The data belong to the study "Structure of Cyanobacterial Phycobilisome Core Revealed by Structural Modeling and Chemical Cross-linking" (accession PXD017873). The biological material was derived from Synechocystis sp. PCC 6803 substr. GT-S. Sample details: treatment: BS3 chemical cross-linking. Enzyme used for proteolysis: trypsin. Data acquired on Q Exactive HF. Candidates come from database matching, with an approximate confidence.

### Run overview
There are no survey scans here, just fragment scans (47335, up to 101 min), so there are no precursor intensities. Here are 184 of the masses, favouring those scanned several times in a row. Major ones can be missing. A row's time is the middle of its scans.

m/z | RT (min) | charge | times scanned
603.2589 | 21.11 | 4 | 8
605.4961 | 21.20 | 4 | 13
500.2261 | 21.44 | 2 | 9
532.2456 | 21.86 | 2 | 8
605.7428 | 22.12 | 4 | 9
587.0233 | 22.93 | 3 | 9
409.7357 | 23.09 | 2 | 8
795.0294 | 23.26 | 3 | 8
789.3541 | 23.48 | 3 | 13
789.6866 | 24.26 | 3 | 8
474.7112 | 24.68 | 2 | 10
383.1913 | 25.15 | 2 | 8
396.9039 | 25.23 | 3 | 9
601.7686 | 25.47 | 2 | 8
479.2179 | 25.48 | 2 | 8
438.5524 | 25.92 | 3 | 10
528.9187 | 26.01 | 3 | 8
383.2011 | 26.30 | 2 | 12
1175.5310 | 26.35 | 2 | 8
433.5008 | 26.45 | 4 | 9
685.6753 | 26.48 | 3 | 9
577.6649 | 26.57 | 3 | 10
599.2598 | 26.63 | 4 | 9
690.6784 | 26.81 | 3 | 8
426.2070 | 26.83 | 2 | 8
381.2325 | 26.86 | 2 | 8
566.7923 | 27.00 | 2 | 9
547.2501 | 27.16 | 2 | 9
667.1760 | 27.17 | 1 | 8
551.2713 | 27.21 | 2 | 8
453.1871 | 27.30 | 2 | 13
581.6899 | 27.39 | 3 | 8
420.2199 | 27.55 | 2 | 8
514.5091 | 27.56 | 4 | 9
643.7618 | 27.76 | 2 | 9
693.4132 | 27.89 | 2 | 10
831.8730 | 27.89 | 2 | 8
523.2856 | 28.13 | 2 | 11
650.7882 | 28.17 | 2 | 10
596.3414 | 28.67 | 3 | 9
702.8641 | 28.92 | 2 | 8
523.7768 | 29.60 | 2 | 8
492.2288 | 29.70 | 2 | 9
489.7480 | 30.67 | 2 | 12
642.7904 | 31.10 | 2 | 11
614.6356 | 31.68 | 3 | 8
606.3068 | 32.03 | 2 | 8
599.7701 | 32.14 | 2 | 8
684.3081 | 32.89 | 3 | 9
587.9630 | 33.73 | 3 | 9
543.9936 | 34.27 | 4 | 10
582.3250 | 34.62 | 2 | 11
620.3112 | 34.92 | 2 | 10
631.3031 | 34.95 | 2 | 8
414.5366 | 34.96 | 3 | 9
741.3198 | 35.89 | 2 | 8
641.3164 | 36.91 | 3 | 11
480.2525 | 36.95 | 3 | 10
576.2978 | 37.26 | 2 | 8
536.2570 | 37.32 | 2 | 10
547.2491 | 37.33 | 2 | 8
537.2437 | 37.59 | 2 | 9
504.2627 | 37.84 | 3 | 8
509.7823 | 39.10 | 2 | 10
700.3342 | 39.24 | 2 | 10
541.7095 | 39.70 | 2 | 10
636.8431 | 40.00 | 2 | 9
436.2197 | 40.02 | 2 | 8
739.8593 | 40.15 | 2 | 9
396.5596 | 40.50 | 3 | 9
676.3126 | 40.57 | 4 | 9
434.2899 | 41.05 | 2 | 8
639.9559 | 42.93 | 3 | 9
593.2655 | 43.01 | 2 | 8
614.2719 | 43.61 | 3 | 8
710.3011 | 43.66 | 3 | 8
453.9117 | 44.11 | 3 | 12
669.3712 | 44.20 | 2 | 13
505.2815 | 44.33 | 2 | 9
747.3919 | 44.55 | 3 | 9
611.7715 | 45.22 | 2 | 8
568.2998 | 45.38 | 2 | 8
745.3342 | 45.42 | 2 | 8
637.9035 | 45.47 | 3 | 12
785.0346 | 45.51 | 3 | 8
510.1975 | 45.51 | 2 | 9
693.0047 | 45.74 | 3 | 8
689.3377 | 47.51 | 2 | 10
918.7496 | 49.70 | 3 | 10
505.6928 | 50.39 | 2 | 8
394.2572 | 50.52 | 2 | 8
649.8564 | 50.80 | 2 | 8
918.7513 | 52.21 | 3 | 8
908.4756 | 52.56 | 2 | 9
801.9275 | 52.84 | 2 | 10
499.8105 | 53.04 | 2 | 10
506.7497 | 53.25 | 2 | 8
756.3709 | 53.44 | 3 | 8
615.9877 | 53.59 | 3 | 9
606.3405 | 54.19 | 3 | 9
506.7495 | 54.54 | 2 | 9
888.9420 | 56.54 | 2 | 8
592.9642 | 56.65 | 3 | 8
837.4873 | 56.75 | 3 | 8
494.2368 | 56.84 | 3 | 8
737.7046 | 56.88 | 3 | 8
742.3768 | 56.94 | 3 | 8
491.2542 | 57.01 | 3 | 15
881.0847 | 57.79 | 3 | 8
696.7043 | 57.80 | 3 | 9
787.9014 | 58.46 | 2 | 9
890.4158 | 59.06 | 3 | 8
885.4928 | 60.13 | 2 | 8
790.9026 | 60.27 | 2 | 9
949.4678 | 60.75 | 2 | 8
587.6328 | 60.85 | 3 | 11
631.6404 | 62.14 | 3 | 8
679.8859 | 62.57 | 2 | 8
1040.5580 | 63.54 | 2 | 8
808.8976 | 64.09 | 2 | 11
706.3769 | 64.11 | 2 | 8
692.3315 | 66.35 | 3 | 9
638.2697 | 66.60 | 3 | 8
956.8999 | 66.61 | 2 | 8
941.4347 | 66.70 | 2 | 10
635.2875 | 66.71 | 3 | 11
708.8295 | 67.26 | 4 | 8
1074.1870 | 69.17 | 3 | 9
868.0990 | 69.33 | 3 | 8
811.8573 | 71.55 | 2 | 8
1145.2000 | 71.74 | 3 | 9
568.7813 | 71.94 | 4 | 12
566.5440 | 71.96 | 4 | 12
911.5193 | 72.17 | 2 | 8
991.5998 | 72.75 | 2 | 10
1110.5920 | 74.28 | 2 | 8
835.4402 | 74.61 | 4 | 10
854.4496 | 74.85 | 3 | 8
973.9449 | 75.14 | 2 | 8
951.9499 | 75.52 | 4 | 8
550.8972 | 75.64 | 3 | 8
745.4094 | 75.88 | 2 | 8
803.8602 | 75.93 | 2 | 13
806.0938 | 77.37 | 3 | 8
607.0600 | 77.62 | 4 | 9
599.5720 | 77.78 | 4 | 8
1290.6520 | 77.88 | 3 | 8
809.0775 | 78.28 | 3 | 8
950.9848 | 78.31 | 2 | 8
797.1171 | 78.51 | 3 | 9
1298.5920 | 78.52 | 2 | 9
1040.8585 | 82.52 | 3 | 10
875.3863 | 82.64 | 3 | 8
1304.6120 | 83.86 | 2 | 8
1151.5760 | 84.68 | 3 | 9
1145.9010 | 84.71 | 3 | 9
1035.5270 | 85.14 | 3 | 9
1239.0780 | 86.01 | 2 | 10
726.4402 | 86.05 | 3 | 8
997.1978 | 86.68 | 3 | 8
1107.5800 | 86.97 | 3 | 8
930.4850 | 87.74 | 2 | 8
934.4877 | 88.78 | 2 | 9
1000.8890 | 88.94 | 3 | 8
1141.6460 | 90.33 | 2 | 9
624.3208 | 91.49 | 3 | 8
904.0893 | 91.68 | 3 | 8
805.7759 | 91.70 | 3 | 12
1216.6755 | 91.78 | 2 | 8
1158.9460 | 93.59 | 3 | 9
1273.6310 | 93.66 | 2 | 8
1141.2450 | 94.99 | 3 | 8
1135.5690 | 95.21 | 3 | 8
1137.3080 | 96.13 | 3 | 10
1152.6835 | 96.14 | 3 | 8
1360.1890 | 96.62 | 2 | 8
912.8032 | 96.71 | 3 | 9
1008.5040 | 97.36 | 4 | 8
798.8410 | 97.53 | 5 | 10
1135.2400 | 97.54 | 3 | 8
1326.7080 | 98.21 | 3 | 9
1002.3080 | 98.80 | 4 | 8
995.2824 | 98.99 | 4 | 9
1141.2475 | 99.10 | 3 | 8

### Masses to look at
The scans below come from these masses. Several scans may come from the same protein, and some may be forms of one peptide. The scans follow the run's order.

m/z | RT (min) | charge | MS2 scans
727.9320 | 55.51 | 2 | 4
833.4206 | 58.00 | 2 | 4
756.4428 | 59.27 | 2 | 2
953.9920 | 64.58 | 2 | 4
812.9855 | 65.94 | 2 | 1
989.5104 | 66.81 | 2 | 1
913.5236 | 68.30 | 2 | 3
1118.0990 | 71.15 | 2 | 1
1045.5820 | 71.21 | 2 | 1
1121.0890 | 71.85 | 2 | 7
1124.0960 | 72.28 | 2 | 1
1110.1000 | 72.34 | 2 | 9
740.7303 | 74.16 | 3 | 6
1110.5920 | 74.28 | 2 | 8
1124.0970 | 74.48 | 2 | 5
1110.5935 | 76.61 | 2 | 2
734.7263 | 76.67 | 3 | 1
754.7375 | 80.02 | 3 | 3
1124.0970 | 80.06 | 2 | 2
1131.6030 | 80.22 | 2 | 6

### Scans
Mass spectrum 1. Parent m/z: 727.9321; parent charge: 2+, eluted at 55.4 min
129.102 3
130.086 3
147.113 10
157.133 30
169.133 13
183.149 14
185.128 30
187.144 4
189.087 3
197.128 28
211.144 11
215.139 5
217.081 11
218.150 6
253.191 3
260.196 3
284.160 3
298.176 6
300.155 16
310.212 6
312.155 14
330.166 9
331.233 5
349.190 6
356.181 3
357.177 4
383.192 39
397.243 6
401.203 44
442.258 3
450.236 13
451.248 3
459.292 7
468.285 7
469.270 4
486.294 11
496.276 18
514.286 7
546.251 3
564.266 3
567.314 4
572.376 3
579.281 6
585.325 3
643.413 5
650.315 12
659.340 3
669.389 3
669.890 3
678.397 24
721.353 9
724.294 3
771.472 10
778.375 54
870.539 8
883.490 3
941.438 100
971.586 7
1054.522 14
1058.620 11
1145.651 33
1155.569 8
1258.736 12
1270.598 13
What each peak is: {"y1": 147.11, "y2": 260.20, "y3": 331.23, "y4": 459.29, "y5": 572.38, "y6": 643.41, "y7": 771.47, "y8": 870.54, "y9": 971.59, "y9²⁺": 486.29, "y10": 1058.62, "y11": 1145.65, "y12": 1258.74, "y13²⁺": 678.40, "b2": 197.13, "b3": 310.21, "b4": 397.24, "b6": 585.33, "b9": 883.49, "y1-H2O": 129.10, "y1-NH3": 130.09, "y13-H2O²⁺": 669.39, "y13-NH3²⁺": 669.89, "b6-H2O": 567.31, "a2": 169.13, "int(PIS)": 298.18}
Putative peptide: VPISSTVQAIQAIK
Estimated probability: 0.99

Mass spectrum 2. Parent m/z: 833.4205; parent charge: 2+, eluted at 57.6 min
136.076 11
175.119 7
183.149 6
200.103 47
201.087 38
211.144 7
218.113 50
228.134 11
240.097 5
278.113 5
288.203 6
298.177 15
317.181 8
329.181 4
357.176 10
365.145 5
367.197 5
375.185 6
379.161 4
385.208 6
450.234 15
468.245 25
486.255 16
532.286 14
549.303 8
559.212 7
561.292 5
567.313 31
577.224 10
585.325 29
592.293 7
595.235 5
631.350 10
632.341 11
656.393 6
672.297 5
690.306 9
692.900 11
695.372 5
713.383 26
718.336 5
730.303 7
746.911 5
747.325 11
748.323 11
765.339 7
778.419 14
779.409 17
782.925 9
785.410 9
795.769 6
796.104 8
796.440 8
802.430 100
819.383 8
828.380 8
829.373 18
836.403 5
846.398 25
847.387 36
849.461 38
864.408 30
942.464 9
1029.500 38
What each peak is: {"y2": 218.11, "y3": 317.18, "y6": 592.29, "y8": 802.43, "b5": 595.24, "b7": 765.34, "b8": 864.41, "y2-H2O": 200.10, "y2-NH3": 201.09, "y8-NH3": 785.41, "b5-H2O": 577.22, "b6-H2O": 690.31, "b7-H2O": 747.33, "b8-H2O": 846.40, "b8-NH3": 847.39, "int(PIS)": 298.18, "int(TVQ)": 329.18, "int(YNS)": 365.15, "int(SSTV)": 375.19, "int(TYN)": 379.16, "int(PISS)": 385.21, "int(PISST)": 486.26, "int(PISSTV)": 585.33, "imm(Y)": 136.08}
Putative peptide: ETYNSLGVPISSTVQA
Estimated probability: 0.90

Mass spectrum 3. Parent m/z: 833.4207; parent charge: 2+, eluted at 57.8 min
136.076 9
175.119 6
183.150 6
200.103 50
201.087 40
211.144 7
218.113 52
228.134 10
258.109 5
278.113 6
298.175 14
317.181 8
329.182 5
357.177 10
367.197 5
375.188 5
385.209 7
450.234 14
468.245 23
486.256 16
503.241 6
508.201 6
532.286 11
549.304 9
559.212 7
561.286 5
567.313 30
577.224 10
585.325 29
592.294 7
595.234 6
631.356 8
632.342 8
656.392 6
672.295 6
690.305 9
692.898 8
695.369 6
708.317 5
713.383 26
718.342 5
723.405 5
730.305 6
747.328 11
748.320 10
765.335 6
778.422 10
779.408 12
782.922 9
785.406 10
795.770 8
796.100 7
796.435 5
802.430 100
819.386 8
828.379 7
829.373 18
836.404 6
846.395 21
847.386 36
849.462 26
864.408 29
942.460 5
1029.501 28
Same precursor as scan 2 and at about the same time. The peaks in common include that scan's b5, b7, b8, y2, y3, y6 and y8.
What each peak is: {"y2": 218.11, "y3": 317.18, "y6": 592.29, "y8": 802.43, "b4": 508.20, "b5": 595.23, "b6": 708.32, "b7": 765.34, "b8": 864.41, "y2-H2O": 200.10, "y2-NH3": 201.09, "y8-NH3": 785.41, "b5-H2O": 577.22, "b6-H2O": 690.31, "b7-H2O": 747.33, "b7-NH3": 748.32, "b8-H2O": 846.40, "b8-NH3": 847.39, "int(PI-CO)": 183.15, "int(PI)": 211.14, "int(VQ)": 228.13, "int(YN)": 278.11, "int(PIS)": 298.18, "int(TVQ)": 329.18, "int(SSTV)": 375.19, "int(PISS)": 385.21, "int(PISST)": 486.26, "int(PISSTV)": 585.33, "imm(Y)": 136.08}
Putative peptide: ETYNSLGVPISSTVQA
Estimated probability: 0.99

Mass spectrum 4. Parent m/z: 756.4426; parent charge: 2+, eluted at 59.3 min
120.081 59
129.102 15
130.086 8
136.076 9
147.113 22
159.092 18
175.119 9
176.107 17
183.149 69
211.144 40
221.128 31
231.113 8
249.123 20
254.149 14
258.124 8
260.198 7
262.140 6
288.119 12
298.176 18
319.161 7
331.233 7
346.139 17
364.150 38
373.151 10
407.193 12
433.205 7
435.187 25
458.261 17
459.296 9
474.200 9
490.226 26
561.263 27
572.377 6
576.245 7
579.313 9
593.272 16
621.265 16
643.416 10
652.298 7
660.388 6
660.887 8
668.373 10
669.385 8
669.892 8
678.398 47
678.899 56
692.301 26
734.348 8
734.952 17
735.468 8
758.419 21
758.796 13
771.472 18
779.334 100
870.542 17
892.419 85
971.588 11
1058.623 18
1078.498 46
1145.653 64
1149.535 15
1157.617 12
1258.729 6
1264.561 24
Compared with scan 1, this peptide measures about 57.02 Da heavier. The peaks in common include scan 1's y6, y7, y8, y9, y10, y11, y12 and y13²⁺. Moved by the same mass: that scan's b2 to 254.15 (b3 here).
What each peak is: {"y1": 147.11, "y2": 260.20, "y3": 331.23, "y4": 459.30, "y5": 572.38, "y6": 643.42, "y7": 771.47, "y8": 870.54, "y9": 971.59, "y10": 1058.62, "y11": 1145.65, "y12": 1258.73, "y13²⁺": 678.40, "b3": 254.15, "y1-NH3": 130.09, "y13-NH3²⁺": 669.89, "a2": 129.10, "int(PIS)": 298.18, "y13²⁺ iso1": 678.90}
Putative peptide: GVPISSTVQAIQAIK
Estimated probability: 0.99

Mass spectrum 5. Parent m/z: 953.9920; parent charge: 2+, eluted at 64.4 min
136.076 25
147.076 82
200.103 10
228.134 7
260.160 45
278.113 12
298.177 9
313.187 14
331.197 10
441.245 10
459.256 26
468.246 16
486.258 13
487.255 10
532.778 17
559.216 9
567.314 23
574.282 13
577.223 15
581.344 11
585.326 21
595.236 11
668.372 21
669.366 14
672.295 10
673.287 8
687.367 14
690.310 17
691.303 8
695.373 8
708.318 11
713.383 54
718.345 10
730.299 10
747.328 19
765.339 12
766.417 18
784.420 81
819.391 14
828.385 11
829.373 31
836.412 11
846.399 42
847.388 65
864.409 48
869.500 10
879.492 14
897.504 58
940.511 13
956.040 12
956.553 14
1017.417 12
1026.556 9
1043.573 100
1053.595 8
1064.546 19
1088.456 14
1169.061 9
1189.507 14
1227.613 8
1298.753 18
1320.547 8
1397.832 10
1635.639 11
Against scan 3, the neutral mass is about 241.14 Da heavier. Recurring here: that scan's b5, b6, b7 and b8. Shifted by that mass: that scan's y2 to 459.26 (y4 here), y8 to 1043.57 (y10 here).
What each peak is: {"y1": 147.08, "y2": 260.16, "y3": 331.20, "y4": 459.26, "y10": 1043.57, "b5": 595.24, "b6": 708.32, "b7": 765.34, "b8": 864.41, "y3-H2O": 313.19, "y4-H2O": 441.25, "b5-H2O": 577.22, "b6-H2O": 690.31, "b7-H2O": 747.33, "b8-H2O": 846.40, "b8-NH3": 847.39, "a8": 836.41, "int(QA)": 200.10, "int(VQ)": 228.13, "int(YN)": 278.11, "int(PIS)": 298.18, "int(PISST)": 486.26, "int(PISSTV)": 585.33, "imm(Y)": 136.08}
Putative peptide: ETYNSLGVPISSTVQAIQ
Estimated probability: 0.90

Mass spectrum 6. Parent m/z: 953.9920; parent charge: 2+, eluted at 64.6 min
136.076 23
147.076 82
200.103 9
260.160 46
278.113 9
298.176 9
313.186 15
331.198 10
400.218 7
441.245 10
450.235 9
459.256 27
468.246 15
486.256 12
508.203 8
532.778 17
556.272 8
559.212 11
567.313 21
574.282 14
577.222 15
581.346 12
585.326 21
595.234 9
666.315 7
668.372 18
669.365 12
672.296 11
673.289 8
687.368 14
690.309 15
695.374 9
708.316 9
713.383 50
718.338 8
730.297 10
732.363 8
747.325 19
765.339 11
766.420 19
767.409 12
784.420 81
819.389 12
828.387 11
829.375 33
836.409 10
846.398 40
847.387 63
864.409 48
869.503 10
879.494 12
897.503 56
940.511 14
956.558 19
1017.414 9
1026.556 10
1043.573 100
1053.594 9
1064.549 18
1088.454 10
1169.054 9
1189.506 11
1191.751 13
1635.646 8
The same precursor as scan 5 and at about the same time. The peaks in common include that scan's b6, b7, b8, y1, y2, y3, y4 and y10.
What each peak is: {"y1": 147.08, "y2": 260.16, "y3": 331.20, "y4": 459.26, "y10": 1043.57, "b4": 508.20, "b5": 595.23, "b6": 708.32, "b7": 765.34, "b8": 864.41, "y3-H2O": 313.19, "y4-H2O": 441.25, "b5-H2O": 577.22, "b6-H2O": 690.31, "b7-H2O": 747.33, "b8-H2O": 846.40, "b8-NH3": 847.39, "a8": 836.41, "int(QA)": 200.10, "int(YN)": 278.11, "int(PIS)": 298.18, "int(TVQA)": 400.22, "int(PISST)": 486.26, "int(PISSTV)": 585.33, "imm(Y)": 136.08}
Putative peptide: ETYNSLGVPISSTVQAIQ
Estimated probability: 0.99

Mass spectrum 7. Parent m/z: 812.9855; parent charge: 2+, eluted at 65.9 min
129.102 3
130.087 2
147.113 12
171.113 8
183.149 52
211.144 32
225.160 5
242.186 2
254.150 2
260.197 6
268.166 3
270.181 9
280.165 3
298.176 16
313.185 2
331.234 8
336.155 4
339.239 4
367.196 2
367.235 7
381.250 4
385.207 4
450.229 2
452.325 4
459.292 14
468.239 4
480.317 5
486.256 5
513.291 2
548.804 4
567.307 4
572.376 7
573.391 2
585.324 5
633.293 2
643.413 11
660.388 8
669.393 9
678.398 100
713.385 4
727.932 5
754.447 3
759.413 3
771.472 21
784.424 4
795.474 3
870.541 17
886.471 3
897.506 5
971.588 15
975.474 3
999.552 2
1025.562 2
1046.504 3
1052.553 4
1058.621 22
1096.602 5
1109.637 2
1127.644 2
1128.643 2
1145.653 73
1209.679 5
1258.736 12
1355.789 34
Against scan 4, this peptide measures about 113.09 Da heavier. The peaks in common include that scan's y6, y7, y8, y9, y10, y11, y12 and y13²⁺. Moved by the same mass: scan 4's b3 to 367.24 (b4 here).
What each peak is: {"y1": 147.11, "y2": 260.20, "y3": 331.23, "y4": 459.29, "y5": 572.38, "y6": 643.41, "y7": 771.47, "y8": 870.54, "y9": 971.59, "y10": 1058.62, "y11": 1145.65, "y12": 1258.74, "y13": 1355.79, "y13²⁺": 678.40, "y14²⁺": 727.93, "b2": 171.11, "b3": 270.18, "b4": 367.24, "b5": 480.32, "y1-H2O": 129.10, "y1-NH3": 130.09, "y7-NH3": 754.45, "y11-H2O": 1127.64, "y13-H2O²⁺": 669.39, "a3": 242.19, "a4": 339.24, "a5": 452.33, "int(PI-CO)": 183.15, "int(PI)": 211.14, "int(GVP)": 254.15, "int(PIS-H2O)": 280.17, "int(PIS)": 298.18, "int(QAI)": 313.19, "int(PISS)": 385.21, "int(PISST)": 486.26, "int(PISSTV)": 585.32, "y11-H2O iso1": 1128.64}
Putative peptide: LGVPISSTVQAIQAIK
Estimated probability: 0.99

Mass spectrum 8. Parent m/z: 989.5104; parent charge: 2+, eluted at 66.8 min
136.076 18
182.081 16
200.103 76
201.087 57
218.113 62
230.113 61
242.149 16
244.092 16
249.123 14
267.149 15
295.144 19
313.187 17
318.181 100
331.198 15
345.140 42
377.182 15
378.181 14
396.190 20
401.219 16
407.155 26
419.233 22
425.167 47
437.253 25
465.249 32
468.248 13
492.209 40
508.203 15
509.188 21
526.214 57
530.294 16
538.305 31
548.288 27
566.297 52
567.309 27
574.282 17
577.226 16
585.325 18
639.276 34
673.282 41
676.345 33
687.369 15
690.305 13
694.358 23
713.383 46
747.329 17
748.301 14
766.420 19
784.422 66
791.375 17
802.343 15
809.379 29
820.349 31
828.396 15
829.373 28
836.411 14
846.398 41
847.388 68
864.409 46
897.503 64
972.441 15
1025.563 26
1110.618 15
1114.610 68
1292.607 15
Compared with scan 5, this peptide measures about 71.04 Da heavier. Recurring here: scan 5's b8. Moved by the same mass: that scan's y1 to 218.11 (y2 here), y2 to 331.20 (y3 here), y4 to 530.29 (y5 here), y10 to 1114.61 (y11 here).
What each peak is: {"y2": 218.11, "y3": 331.20, "y5": 530.29, "y11": 1114.61, "b4": 508.20, "b8": 864.41, "y2-H2O": 200.10, "y2-NH3": 201.09, "y3-H2O": 313.19, "y7-NH3": 713.38, "b5-H2O": 577.23, "b6-H2O": 690.31, "b7-H2O": 747.33, "b8-H2O": 846.40, "b8-NH3": 847.39, "a8": 836.41, "int(PISSTV)": 585.33, "imm(Y)": 136.08}
Putative peptide: ETYNSLGVPISSTVQAIQA
Estimated probability: 0.90

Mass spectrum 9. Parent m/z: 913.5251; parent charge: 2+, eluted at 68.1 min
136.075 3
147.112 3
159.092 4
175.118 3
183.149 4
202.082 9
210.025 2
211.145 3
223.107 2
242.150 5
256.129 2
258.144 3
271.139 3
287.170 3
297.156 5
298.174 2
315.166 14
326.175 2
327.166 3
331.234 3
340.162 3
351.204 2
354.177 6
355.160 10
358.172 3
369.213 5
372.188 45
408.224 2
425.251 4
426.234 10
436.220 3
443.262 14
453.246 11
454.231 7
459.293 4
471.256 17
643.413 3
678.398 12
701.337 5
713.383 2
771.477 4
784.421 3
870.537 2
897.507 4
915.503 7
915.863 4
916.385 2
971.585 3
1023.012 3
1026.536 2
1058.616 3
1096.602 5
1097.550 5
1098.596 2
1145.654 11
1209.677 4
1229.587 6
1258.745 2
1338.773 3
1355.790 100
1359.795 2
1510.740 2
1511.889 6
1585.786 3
Compared with scan 7, the neutral mass is about 201.08 Da heavier. The peaks in common include scan 7's y7, y8, y9, y10, y11, y12, y13 and y13²⁺. Shifted by that mass: scan 7's b2 to 372.19 (b4 here), b3 to 471.26 (b5 here).
What each peak is: {"y1": 147.11, "y3": 331.23, "y4": 459.29, "y6": 643.41, "y7": 771.48, "y8": 870.54, "y9": 971.59, "y10": 1058.62, "y11": 1145.65, "y12": 1258.75, "y13": 1355.79, "y13²⁺": 678.40, "y15": 1511.89, "b2": 202.08, "b3": 315.17, "b4": 372.19, "b5": 471.26, "y13-NH3": 1338.77, "b3-H2O": 297.16, "b4-H2O": 354.18, "b4-NH3": 355.16, "b5-H2O": 453.25, "b5-NH3": 454.23, "a3": 287.17, "a5": 443.26, "int(PI-CO)": 183.15, "int(PI)": 211.15, "int(IQ)": 242.15, "int(SLG)": 258.14, "int(PIS)": 298.17}
Putative peptide: NSLGVPISSTVQAIQAIK
Estimated probability: 0.99

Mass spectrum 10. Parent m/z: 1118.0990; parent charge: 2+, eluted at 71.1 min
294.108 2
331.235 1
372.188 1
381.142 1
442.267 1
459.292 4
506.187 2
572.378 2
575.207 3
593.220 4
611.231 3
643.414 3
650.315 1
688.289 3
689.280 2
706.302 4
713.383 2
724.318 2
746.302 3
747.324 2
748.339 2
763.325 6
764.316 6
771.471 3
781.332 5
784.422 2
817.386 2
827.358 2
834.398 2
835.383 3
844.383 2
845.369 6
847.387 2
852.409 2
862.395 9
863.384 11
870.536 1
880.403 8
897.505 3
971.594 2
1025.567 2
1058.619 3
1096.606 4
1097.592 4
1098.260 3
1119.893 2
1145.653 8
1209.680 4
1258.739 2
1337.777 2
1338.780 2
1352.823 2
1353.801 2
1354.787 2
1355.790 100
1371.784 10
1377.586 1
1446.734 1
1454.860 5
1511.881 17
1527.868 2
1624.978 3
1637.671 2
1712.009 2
What each peak is: no assignments
Putative peptide: unidentified

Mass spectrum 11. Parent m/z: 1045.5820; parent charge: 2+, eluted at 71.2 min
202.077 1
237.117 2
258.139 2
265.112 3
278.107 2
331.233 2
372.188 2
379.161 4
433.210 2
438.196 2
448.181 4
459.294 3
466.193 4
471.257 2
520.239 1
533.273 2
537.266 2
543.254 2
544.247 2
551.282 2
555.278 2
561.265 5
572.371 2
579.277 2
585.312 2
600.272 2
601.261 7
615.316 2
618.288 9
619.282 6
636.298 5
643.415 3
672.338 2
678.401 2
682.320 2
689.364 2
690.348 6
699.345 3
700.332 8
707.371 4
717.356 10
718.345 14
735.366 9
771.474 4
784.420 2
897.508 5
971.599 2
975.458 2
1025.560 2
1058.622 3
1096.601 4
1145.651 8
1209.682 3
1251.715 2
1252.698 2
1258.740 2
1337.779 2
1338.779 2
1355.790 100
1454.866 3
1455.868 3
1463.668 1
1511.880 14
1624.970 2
Against scan 9, the neutral mass is about 264.11 Da heavier. The peaks in common include that scan's y7, y9, y10, y11, y12, y13, y13²⁺ and y15. Shifted by that mass: that scan's b2 to 466.19 (b4 here), b3 to 579.28 (b5 here), b4 to 636.30 (b6 here), b5 to 735.37 (b7 here).
What each peak is: {"y3": 331.23, "y4": 459.29, "y5": 572.37, "y6": 643.42, "y7": 771.47, "y9": 971.60, "y10": 1058.62, "y11": 1145.65, "y12": 1258.74, "y13": 1355.79, "y13²⁺": 678.40, "y14": 1454.87, "y15": 1511.88, "y16": 1624.97, "b3": 379.16, "b4": 466.19, "b5": 579.28, "b6": 636.30, "b7": 735.37, "y13-H2O": 1337.78, "y13-NH3": 1338.78, "b4-H2O": 448.18, "b5-H2O": 561.27, "b6-H2O": 618.29, "b7-H2O": 717.36, "b7-NH3": 718.35, "a4": 438.20, "a5": 551.28, "a7": 707.37, "int(NSLG)": 372.19, "y14 iso1": 1455.87}
Putative peptide: TYNSLGVPISSTVQAIQAIK
Estimated probability: 0.99

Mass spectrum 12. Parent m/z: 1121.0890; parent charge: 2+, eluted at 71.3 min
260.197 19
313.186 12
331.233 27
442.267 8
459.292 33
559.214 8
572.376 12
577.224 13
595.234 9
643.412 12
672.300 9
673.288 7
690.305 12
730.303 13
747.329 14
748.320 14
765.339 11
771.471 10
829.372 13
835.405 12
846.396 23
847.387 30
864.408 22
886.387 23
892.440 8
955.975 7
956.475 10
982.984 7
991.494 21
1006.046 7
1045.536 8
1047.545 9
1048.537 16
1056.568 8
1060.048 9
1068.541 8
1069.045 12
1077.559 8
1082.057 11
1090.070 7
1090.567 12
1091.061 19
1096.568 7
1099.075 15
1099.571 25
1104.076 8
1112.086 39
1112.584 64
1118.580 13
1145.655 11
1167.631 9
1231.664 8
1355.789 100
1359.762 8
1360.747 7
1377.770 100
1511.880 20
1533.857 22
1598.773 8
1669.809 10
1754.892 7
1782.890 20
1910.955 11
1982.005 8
What each peak is: no assignments
Putative peptide: no peptide assigned

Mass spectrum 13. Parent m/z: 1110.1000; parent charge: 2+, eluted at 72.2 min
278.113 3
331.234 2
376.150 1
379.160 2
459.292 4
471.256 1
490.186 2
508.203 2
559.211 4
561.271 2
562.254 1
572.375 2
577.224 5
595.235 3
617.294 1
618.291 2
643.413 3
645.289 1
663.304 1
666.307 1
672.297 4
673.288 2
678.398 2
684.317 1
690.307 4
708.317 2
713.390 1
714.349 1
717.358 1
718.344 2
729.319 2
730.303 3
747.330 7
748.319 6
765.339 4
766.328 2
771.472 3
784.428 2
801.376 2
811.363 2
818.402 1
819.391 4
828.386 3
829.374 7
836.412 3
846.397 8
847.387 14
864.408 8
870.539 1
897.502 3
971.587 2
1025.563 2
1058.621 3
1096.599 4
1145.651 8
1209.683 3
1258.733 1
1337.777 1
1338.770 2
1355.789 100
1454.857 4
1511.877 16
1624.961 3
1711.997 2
Compared with scan 11, the neutral mass is about 129.04 Da heavier. Recurring here: scan 11's y10, y11, y12, y13, y13²⁺, y14, y15 and y16. Shifted by that mass: that scan's b3 to 508.20 (b4 here), b4 to 595.24 (b5 here), b5 to 708.32 (b6 here), b6 to 765.34 (b7 here), b7 to 864.41 (b8 here).
What each peak is: {"y3": 331.23, "y4": 459.29, "y5": 572.38, "y6": 643.41, "y7": 771.47, "y8": 870.54, "y9": 971.59, "y10": 1058.62, "y11": 1145.65, "y12": 1258.73, "y13": 1355.79, "y13²⁺": 678.40, "y14": 1454.86, "y15": 1511.88, "y16": 1624.96, "y17": 1712.00, "b4": 508.20, "b5": 595.24, "b6": 708.32, "b7": 765.34, "b8": 864.41, "y13-H2O": 1337.78, "y13-NH3": 1338.77, "b3-H2O": 376.15, "b5-H2O": 577.22, "b6-H2O": 690.31, "b7-H2O": 747.33, "b7-NH3": 748.32, "b8-H2O": 846.40, "b8-NH3": 847.39, "a8": 836.41, "int(YN)": 278.11, "int(TYN)": 379.16}
Putative peptide: ETYNSLGVPISSTVQAIQAIK
Estimated probability: 0.99

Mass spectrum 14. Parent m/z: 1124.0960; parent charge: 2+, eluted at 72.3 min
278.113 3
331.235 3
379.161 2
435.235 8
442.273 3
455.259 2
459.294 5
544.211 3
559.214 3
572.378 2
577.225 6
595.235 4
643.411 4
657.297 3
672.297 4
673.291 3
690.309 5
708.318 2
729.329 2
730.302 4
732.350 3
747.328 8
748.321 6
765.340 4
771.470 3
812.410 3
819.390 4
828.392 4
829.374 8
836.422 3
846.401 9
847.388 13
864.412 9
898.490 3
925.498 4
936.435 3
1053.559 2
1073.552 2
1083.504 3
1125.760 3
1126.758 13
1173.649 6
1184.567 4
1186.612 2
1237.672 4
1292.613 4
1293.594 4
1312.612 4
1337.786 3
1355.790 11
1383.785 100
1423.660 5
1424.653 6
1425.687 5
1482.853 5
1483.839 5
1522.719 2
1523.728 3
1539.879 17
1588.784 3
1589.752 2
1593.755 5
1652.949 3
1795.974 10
What each peak is: {"y3": 331.24, "y4": 459.29, "y5": 572.38, "y6": 643.41, "y7": 771.47, "y11": 1173.65, "y13": 1383.79, "y14": 1482.85, "y15": 1539.88, "y16": 1652.95, "b5": 595.24, "b6": 708.32, "b7": 765.34, "b8": 864.41, "b5-H2O": 577.23, "b6-H2O": 690.31, "b7-H2O": 747.33, "b7-NH3": 748.32, "b8-H2O": 846.40, "b8-NH3": 847.39, "int(YN)": 278.11, "int(TYN)": 379.16}
Putative peptide: ETYNSLGVPISS(+27.99)TVQAIQAIK
Estimated probability: 0.40
Alternatives: ETYNSLGVPIS(+27.99)STVQAIQAIK [0.35]; ETYNSLGVPISST(+27.99)VQAIQAIK [0.15]

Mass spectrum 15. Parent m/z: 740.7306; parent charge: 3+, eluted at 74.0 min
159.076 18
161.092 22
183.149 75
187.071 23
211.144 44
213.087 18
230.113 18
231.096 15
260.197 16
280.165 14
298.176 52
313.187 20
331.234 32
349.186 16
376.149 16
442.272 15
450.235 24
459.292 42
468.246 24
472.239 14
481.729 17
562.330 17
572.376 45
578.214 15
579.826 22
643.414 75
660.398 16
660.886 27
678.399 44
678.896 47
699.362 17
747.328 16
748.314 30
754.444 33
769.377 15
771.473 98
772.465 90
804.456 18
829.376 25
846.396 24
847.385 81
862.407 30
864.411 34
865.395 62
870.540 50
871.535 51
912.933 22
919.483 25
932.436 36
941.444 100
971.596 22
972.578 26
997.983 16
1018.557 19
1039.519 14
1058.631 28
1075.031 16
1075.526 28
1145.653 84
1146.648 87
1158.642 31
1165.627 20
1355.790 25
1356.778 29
Compared with scan 13, this peptide measures about 0.98 Da heavier. The peaks in common include scan 13's y5, y6, y7, y8, y9, y11, y13 and y13²⁺. Moved by the same mass: scan 13's b8 to 865.40.
What each peak is: {"y2": 260.20, "y3": 331.23, "y4": 459.29, "y5": 572.38, "y6": 643.41, "y7": 771.47, "y8": 870.54, "y9": 971.60, "y11": 1145.65, "y13": 1355.79, "y13²⁺": 678.40, "b2": 231.10, "b8": 865.40, "b10": 1075.53, "y7-NH3": 754.44, "b2-H2O": 213.09, "b3-H2O": 376.15, "b5-H2O": 578.21, "b7-H2O": 748.31, "b8-H2O": 847.39, "int(PI-CO)": 183.15, "int(PI)": 211.14, "int(PIS-H2O)": 280.17, "int(PIS)": 298.18, "int(QAI)": 313.19, "y13²⁺ iso1": 678.90, "y11 iso1": 1146.65}
Putative peptide: ETYN(+0.98)SLGVPISSTVQAIQAIK
Estimated probability: 0.90

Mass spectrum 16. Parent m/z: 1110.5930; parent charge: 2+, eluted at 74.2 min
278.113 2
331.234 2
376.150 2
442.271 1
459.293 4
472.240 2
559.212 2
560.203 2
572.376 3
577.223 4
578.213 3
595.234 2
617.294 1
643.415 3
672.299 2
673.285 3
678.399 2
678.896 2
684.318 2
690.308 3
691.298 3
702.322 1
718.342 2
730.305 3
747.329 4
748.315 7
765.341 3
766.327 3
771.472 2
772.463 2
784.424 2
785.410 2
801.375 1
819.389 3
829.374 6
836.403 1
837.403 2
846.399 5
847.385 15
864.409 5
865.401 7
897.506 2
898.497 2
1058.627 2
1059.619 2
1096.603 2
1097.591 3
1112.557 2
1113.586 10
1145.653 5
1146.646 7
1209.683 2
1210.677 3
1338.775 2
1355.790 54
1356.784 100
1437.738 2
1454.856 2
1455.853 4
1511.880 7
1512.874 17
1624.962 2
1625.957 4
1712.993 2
The same neutral mass as scan 15, at another charge and at about the same time. A modification may sit on another residue here, which would move the fragments between the two sites. The peaks in common include scan 15's y3, y4, y5 and y6.
What each peak is: {"y3": 331.23, "y4": 459.29, "y5": 572.38, "y6": 643.42, "y7": 772.46, "y10": 1059.62, "y11": 1146.65, "y13": 1356.78, "y13²⁺": 678.90, "y14": 1455.85, "y15": 1512.87, "y16": 1625.96, "y17": 1712.99, "b5": 595.23, "b7": 765.34, "b8": 864.41, "y4-NH3": 442.27, "y13-H2O": 1338.78, "b3-H2O": 376.15, "b5-H2O": 577.22, "b5-NH3": 578.21, "b6-H2O": 690.31, "b6-NH3": 691.30, "b7-H2O": 747.33, "b7-NH3": 748.32, "b8-H2O": 846.40, "b8-NH3": 847.39, "int(YN)": 278.11}
Putative peptide: ETYNSLGVPISSTVQ(+0.98)AIQAIK
Estimated probability: 0.90

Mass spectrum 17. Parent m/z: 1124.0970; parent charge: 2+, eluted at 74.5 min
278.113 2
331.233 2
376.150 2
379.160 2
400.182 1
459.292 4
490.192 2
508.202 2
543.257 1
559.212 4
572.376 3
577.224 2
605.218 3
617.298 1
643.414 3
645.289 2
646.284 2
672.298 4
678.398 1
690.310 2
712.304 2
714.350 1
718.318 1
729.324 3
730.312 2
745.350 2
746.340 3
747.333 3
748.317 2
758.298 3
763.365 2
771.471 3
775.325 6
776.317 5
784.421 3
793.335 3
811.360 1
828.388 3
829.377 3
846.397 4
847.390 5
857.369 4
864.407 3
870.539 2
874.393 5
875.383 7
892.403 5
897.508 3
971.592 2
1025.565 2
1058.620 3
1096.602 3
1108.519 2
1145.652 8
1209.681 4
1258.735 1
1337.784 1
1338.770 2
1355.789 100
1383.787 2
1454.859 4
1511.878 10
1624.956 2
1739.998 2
Compared with scan 13, the neutral mass is about 27.99 Da heavier. The peaks in common include scan 13's y10, y11, y12, y13, y13²⁺, y14, y15 and y16. Moved by the same mass: scan 13's b7 to 793.34, b8 to 892.40, y17 to 1740.00.
What each peak is: {"y3": 331.23, "y4": 459.29, "y5": 572.38, "y6": 643.41, "y7": 771.47, "y8": 870.54, "y9": 971.59, "y10": 1058.62, "y11": 1145.65, "y12": 1258.74, "y13": 1355.79, "y13²⁺": 678.40, "y14": 1454.86, "y15": 1511.88, "y16": 1624.96, "y17": 1740.00, "b4": 508.20, "b7": 793.34, "b8": 892.40, "y13-H2O": 1337.78, "y13-NH3": 1338.77, "b3-H2O": 376.15, "b4-H2O": 490.19, "b5-H2O": 605.22, "b7-H2O": 775.33, "b8-H2O": 874.39, "b8-NH3": 875.38, "a8": 864.41, "int(YN)": 278.11, "int(TYN)": 379.16, "int(NS(+27.99)LG)": 400.18}
Putative peptide: ETYNS(+27.99)LGVPISSTVQAIQAIK
Estimated probability: 0.90

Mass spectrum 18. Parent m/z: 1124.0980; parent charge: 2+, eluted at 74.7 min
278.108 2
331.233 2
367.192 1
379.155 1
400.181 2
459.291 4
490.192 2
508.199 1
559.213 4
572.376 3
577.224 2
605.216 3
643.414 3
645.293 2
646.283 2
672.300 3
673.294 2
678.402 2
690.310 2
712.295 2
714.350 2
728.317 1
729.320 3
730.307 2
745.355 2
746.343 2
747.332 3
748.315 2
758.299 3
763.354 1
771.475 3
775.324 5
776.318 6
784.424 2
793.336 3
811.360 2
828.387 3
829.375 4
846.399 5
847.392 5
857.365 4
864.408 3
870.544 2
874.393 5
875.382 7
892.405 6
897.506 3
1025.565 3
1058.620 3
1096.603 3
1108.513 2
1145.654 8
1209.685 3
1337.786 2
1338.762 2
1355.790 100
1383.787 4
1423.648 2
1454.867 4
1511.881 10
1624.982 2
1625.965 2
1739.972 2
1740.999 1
Same precursor as scan 17 and at about the same time. The peaks in common include scan 17's y10, y11, y13, y13²⁺, y14, y15, y16 and y17.
What each peak is: {"y3": 331.23, "y4": 459.29, "y5": 572.38, "y6": 643.41, "y7": 771.48, "y8": 870.54, "y10": 1058.62, "y11": 1145.65, "y13": 1355.79, "y13²⁺": 678.40, "y14": 1454.87, "y15": 1511.88, "y16": 1624.98, "y17": 1739.97, "b4": 508.20, "b7": 793.34, "b8": 892.41, "y13-H2O": 1337.79, "y13-NH3": 1338.76, "b4-H2O": 490.19, "b5-H2O": 605.22, "b7-H2O": 775.32, "b7-NH3": 776.32, "b8-H2O": 874.39, "b8-NH3": 875.38, "a8": 864.41, "int(NS(+27.99)LG)": 400.18}
Putative peptide: ETYNS(+27.99)LGVPISSTVQAIQAIK
Estimated probability: 0.90

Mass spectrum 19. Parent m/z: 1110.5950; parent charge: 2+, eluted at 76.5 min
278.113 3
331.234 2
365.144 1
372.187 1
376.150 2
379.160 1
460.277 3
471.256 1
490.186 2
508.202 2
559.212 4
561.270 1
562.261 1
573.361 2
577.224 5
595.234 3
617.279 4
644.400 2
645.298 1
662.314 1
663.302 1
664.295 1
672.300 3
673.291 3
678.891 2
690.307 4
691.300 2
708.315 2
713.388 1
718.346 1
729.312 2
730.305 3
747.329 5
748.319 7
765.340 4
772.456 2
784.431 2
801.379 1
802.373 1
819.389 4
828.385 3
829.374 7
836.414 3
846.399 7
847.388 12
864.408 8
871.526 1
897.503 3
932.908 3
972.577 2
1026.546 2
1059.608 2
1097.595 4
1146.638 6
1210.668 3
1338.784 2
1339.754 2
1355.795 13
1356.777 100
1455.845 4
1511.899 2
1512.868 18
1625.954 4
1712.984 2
The same precursor as scan 16, but 2 min later. A modification may sit on another residue here, which would move the fragments between the two sites. Recurring here: that scan's y10, y11, y13, y13²⁺, y14, y15, y16 and y17.
What each peak is: {"y3": 331.23, "y4": 460.28, "y5": 573.36, "y6": 644.40, "y7": 772.46, "y8": 871.53, "y9": 972.58, "y10": 1059.61, "y11": 1146.64, "y13": 1356.78, "y13²⁺": 678.89, "y14": 1455.85, "y15": 1512.87, "y16": 1625.95, "y17": 1712.98, "b4": 508.20, "b5": 595.23, "b6": 708.32, "b7": 765.34, "b8": 864.41, "y13-NH3": 1339.75, "b3-H2O": 376.15, "b5-H2O": 577.22, "b6-H2O": 690.31, "b6-NH3": 691.30, "b7-H2O": 747.33, "b7-NH3": 748.32, "b8-H2O": 846.40, "b8-NH3": 847.39, "a8": 836.41, "int(YN)": 278.11, "int(YNS)": 365.14, "int(NSLG)": 372.19, "int(TYN)": 379.16}
Putative peptide: ETYNSLGVPISSTVQAIQ(+0.98)AIK
Estimated probability: 0.99

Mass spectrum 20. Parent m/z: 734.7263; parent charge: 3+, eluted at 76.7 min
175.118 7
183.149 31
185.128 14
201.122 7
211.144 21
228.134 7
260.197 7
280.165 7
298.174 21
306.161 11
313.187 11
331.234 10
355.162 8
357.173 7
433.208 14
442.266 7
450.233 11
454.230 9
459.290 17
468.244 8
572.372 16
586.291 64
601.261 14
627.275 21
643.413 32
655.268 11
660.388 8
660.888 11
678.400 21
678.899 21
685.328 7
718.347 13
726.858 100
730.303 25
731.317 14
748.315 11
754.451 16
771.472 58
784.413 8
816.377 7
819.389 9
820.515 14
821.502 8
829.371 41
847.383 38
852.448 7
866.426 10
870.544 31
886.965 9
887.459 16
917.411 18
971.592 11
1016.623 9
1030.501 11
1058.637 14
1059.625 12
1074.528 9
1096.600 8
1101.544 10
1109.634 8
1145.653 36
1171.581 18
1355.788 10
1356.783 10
Relative to scan 13, this peptide measures about 17.03 Da lighter. Recurring here: that scan's y5, y6, y7, y8, y9, y11, y13 and y13²⁺. Moved by the same mass: that scan's b7 to 748.32, b8 to 847.38.
What each peak is: {"y2": 260.20, "y3": 331.23, "y4": 459.29, "y5": 572.37, "y6": 643.41, "y7": 771.47, "y8": 870.54, "y9": 971.59, "y11": 1145.65, "y13": 1355.79, "y13²⁺": 678.40, "b7": 748.32, "b8": 847.38, "y4-NH3": 442.27, "y7-NH3": 754.45, "b7-H2O": 730.30, "b8-H2O": 829.37, "a8": 819.39, "int(PIS-H2O)": 280.17, "int(PIS)": 298.17, "int(QAI)": 313.19, "int(N(-17.03)SLG)": 355.16, "y13²⁺ iso1": 678.90, "y13 iso1": 1356.78}
Putative peptide: ETYN(-17.03)SLGVPISSTVQAIQAIK
Estimated probability: 0.65

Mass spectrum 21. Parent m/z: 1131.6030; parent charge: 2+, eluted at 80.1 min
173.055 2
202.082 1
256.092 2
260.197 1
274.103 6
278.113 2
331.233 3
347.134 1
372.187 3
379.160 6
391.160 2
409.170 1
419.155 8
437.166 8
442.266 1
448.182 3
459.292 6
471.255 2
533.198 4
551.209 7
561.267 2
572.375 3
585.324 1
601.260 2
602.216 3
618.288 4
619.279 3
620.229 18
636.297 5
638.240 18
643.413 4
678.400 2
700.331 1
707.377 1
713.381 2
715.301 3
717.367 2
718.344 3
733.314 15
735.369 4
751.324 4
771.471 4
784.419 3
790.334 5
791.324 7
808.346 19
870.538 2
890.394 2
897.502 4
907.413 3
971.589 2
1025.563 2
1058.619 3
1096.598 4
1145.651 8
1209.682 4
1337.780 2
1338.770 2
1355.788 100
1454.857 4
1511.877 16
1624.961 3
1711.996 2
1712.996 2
Against scan 13, this peptide measures about 43.01 Da heavier. Recurring here: scan 13's y10, y11, y13, y13²⁺, y14, y15, y16 and y17. Shifted by that mass: scan 13's b4 to 551.21, b5 to 638.24, b6 to 751.32, b7 to 808.35, b8 to 907.41.
What each peak is: {"y2": 260.20, "y3": 331.23, "y4": 459.29, "y5": 572.38, "y6": 643.41, "y7": 771.47, "y8": 870.54, "y9": 971.59, "y10": 1058.62, "y11": 1145.65, "y13": 1355.79, "y13²⁺": 678.40, "y14": 1454.86, "y15": 1511.88, "y16": 1624.96, "y17": 1712.00, "b1": 173.06, "b2": 274.10, "b3": 437.17, "b4": 551.21, "b5": 638.24, "b6": 751.32, "b7": 808.35, "b8": 907.41, "y4-NH3": 442.27, "y13-H2O": 1337.78, "y13-NH3": 1338.77, "b2-H2O": 256.09, "b3-H2O": 419.16, "b4-H2O": 533.20, "b5-H2O": 620.23, "b6-H2O": 733.31, "b7-H2O": 790.33, "b7-NH3": 791.32, "b8-NH3": 890.39, "a3": 409.17, "int(NS)": 202.08, "int(YN)": 278.11, "int(NSLG)": 372.19, "int(TYN)": 379.16, "int(PISSTV)": 585.32, "y17 iso1": 1713.00}
Putative peptide: (+43.01)-ETYNSLGVPISSTVQAIQAIK
Estimated probability: 0.85

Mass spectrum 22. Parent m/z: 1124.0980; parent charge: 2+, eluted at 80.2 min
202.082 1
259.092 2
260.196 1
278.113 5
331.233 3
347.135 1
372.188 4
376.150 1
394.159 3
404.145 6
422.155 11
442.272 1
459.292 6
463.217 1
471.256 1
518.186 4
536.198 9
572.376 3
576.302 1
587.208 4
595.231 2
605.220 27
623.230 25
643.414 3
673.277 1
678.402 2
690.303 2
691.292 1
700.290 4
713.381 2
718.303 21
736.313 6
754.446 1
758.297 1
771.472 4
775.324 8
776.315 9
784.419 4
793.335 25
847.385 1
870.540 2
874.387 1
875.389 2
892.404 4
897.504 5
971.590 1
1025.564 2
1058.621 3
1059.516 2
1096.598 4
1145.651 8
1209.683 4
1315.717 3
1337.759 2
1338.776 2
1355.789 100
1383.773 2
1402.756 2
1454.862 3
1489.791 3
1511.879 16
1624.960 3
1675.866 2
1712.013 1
Same precursor as scan 18, but 6 min later. A modification may sit on another residue here, which would move the fragments between the two sites. The peaks in common include scan 18's y8, y10, y11, y13, y13²⁺, y14, y15 and y16.
What each peak is: {"y2": 260.20, "y3": 331.23, "y4": 459.29, "y5": 572.38, "y6": 643.41, "y7": 771.47, "y8": 870.54, "y9": 971.59, "y10": 1058.62, "y11": 1145.65, "y13": 1355.79, "y13²⁺": 678.40, "y14": 1454.86, "y15": 1511.88, "y16": 1624.96, "b2": 259.09, "b3": 422.16, "b4": 536.20, "b5": 623.23, "b6": 736.31, "b7": 793.34, "b8": 892.40, "y7-NH3": 754.45, "b3-H2O": 404.15, "b4-H2O": 518.19, "b5-H2O": 605.22, "b6-H2O": 718.30, "b7-H2O": 775.32, "b7-NH3": 776.32, "b8-H2O": 874.39, "a3": 394.16, "a5": 595.23, "int(NS)": 202.08, "int(YN)": 278.11, "int(NSLG)": 372.19}
Putative peptide: (+27.99)-ETYNSLGVPISSTVQAIQAIK
Estimated probability: 0.60
Alternatives: ET(+27.99)YNSLGVPISSTVQAIQAIK [0.30]

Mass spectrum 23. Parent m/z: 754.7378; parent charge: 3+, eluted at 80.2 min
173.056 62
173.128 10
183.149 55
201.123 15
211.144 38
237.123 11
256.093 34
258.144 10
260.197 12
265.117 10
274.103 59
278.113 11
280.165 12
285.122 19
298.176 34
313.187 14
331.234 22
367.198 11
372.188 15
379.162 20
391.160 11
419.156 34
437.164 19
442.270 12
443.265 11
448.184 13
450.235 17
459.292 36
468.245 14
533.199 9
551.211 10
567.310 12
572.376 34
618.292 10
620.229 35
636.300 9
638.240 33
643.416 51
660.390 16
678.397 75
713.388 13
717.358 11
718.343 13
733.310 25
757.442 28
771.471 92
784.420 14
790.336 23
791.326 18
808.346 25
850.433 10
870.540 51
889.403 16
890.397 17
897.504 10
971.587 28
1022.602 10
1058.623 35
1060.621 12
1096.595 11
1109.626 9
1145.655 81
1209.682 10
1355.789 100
Same neutral mass as scan 21, at another charge and at about the same time. Shared peaks include scan 21's y6, y7, y8, y9, y10, y11, y13 and y13²⁺.
What each peak is: {"y2": 260.20, "y3": 331.23, "y4": 459.29, "y5": 572.38, "y6": 643.42, "y7": 771.47, "y8": 870.54, "y9": 971.59, "y10": 1058.62, "y11": 1145.66, "y13": 1355.79, "y13²⁺": 678.40, "b1": 173.06, "b2": 274.10, "b3": 437.16, "b4": 551.21, "b5": 638.24, "b7": 808.35, "y4-NH3": 442.27, "b2-H2O": 256.09, "b3-H2O": 419.16, "b4-H2O": 533.20, "b5-H2O": 620.23, "b6-H2O": 733.31, "b7-H2O": 790.34, "b7-NH3": 791.33, "b8-H2O": 889.40, "b8-NH3": 890.40, "int(SL-CO)": 173.13, "int(PI-CO)": 183.15, "int(SL)": 201.12, "int(PI)": 211.14, "int(TY-CO)": 237.12, "int(SLG)": 258.14, "int(TY)": 265.12, "int(YN)": 278.11, "int(PIS-H2O)": 280.17, "int(PIS)": 298.18, "int(QAI)": 313.19, "int(NSLG)": 372.19, "int(TYN)": 379.16}
Putative peptide: (+43.01)-ETYNSLGVPISSTVQAIQAIK
Estimated probability: 0.90

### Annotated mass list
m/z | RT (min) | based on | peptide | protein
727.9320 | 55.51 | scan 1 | VPISSTVQAIQAIK | apcB
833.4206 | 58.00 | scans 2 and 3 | ETYNSLGVPISSTVQA | apcB
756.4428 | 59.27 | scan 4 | GVPISSTVQAIQAIK | apcB
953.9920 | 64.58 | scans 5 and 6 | ETYNSLGVPISSTVQAIQ | apcB
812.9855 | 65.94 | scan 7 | LGVPISSTVQAIQAIK | apcB
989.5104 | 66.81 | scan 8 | ETYNSLGVPISSTVQAIQA | apcB
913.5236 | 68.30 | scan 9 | NSLGVPISSTVQAIQAIK | apcB
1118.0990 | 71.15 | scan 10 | unlabelled | -
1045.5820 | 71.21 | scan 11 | TYNSLGVPISSTVQAIQAIK | apcB
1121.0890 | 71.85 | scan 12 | unlabelled | -
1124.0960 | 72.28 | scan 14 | ETYNSLGVPISS(+27.99)TVQAIQAIK (site uncertain) | apcB
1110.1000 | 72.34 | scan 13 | ETYNSLGVPISSTVQAIQAIK | apcB
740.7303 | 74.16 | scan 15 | ETYN(+0.98)SLGVPISSTVQAIQAIK | apcB
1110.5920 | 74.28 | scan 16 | ETYNSLGVPISSTVQ(+0.98)AIQAIK | apcB
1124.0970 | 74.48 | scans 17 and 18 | ETYNS(+27.99)LGVPISSTVQAIQAIK | apcB
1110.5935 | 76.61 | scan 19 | ETYNSLGVPISSTVQAIQ(+0.98)AIK | apcB
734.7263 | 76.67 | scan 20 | ETYN(-17.03)SLGVPISSTVQAIQAIK (uncertain) | apcB, if the peptide is right
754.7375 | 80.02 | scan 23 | (+43.01)-ETYNSLGVPISSTVQAIQAIK | apcB
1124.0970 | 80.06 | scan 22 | (+27.99)-ETYNSLGVPISSTVQAIQAIK (site uncertain) | apcB
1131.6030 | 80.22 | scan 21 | (+43.01)-ETYNSLGVPISSTVQAIQAIK | apcB

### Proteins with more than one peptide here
- Scans 1, 2, 3, 4, 5, 6, 7, 8, 9, 11, 13, 14, 15, 16, 17, 18, 19, 21, 22 and 23: 9 peptides of Allophycocyanin beta chain (apcB, Q01952). These scans cover residues 114-134 of its 161 residues. Scan 20 may belong here too.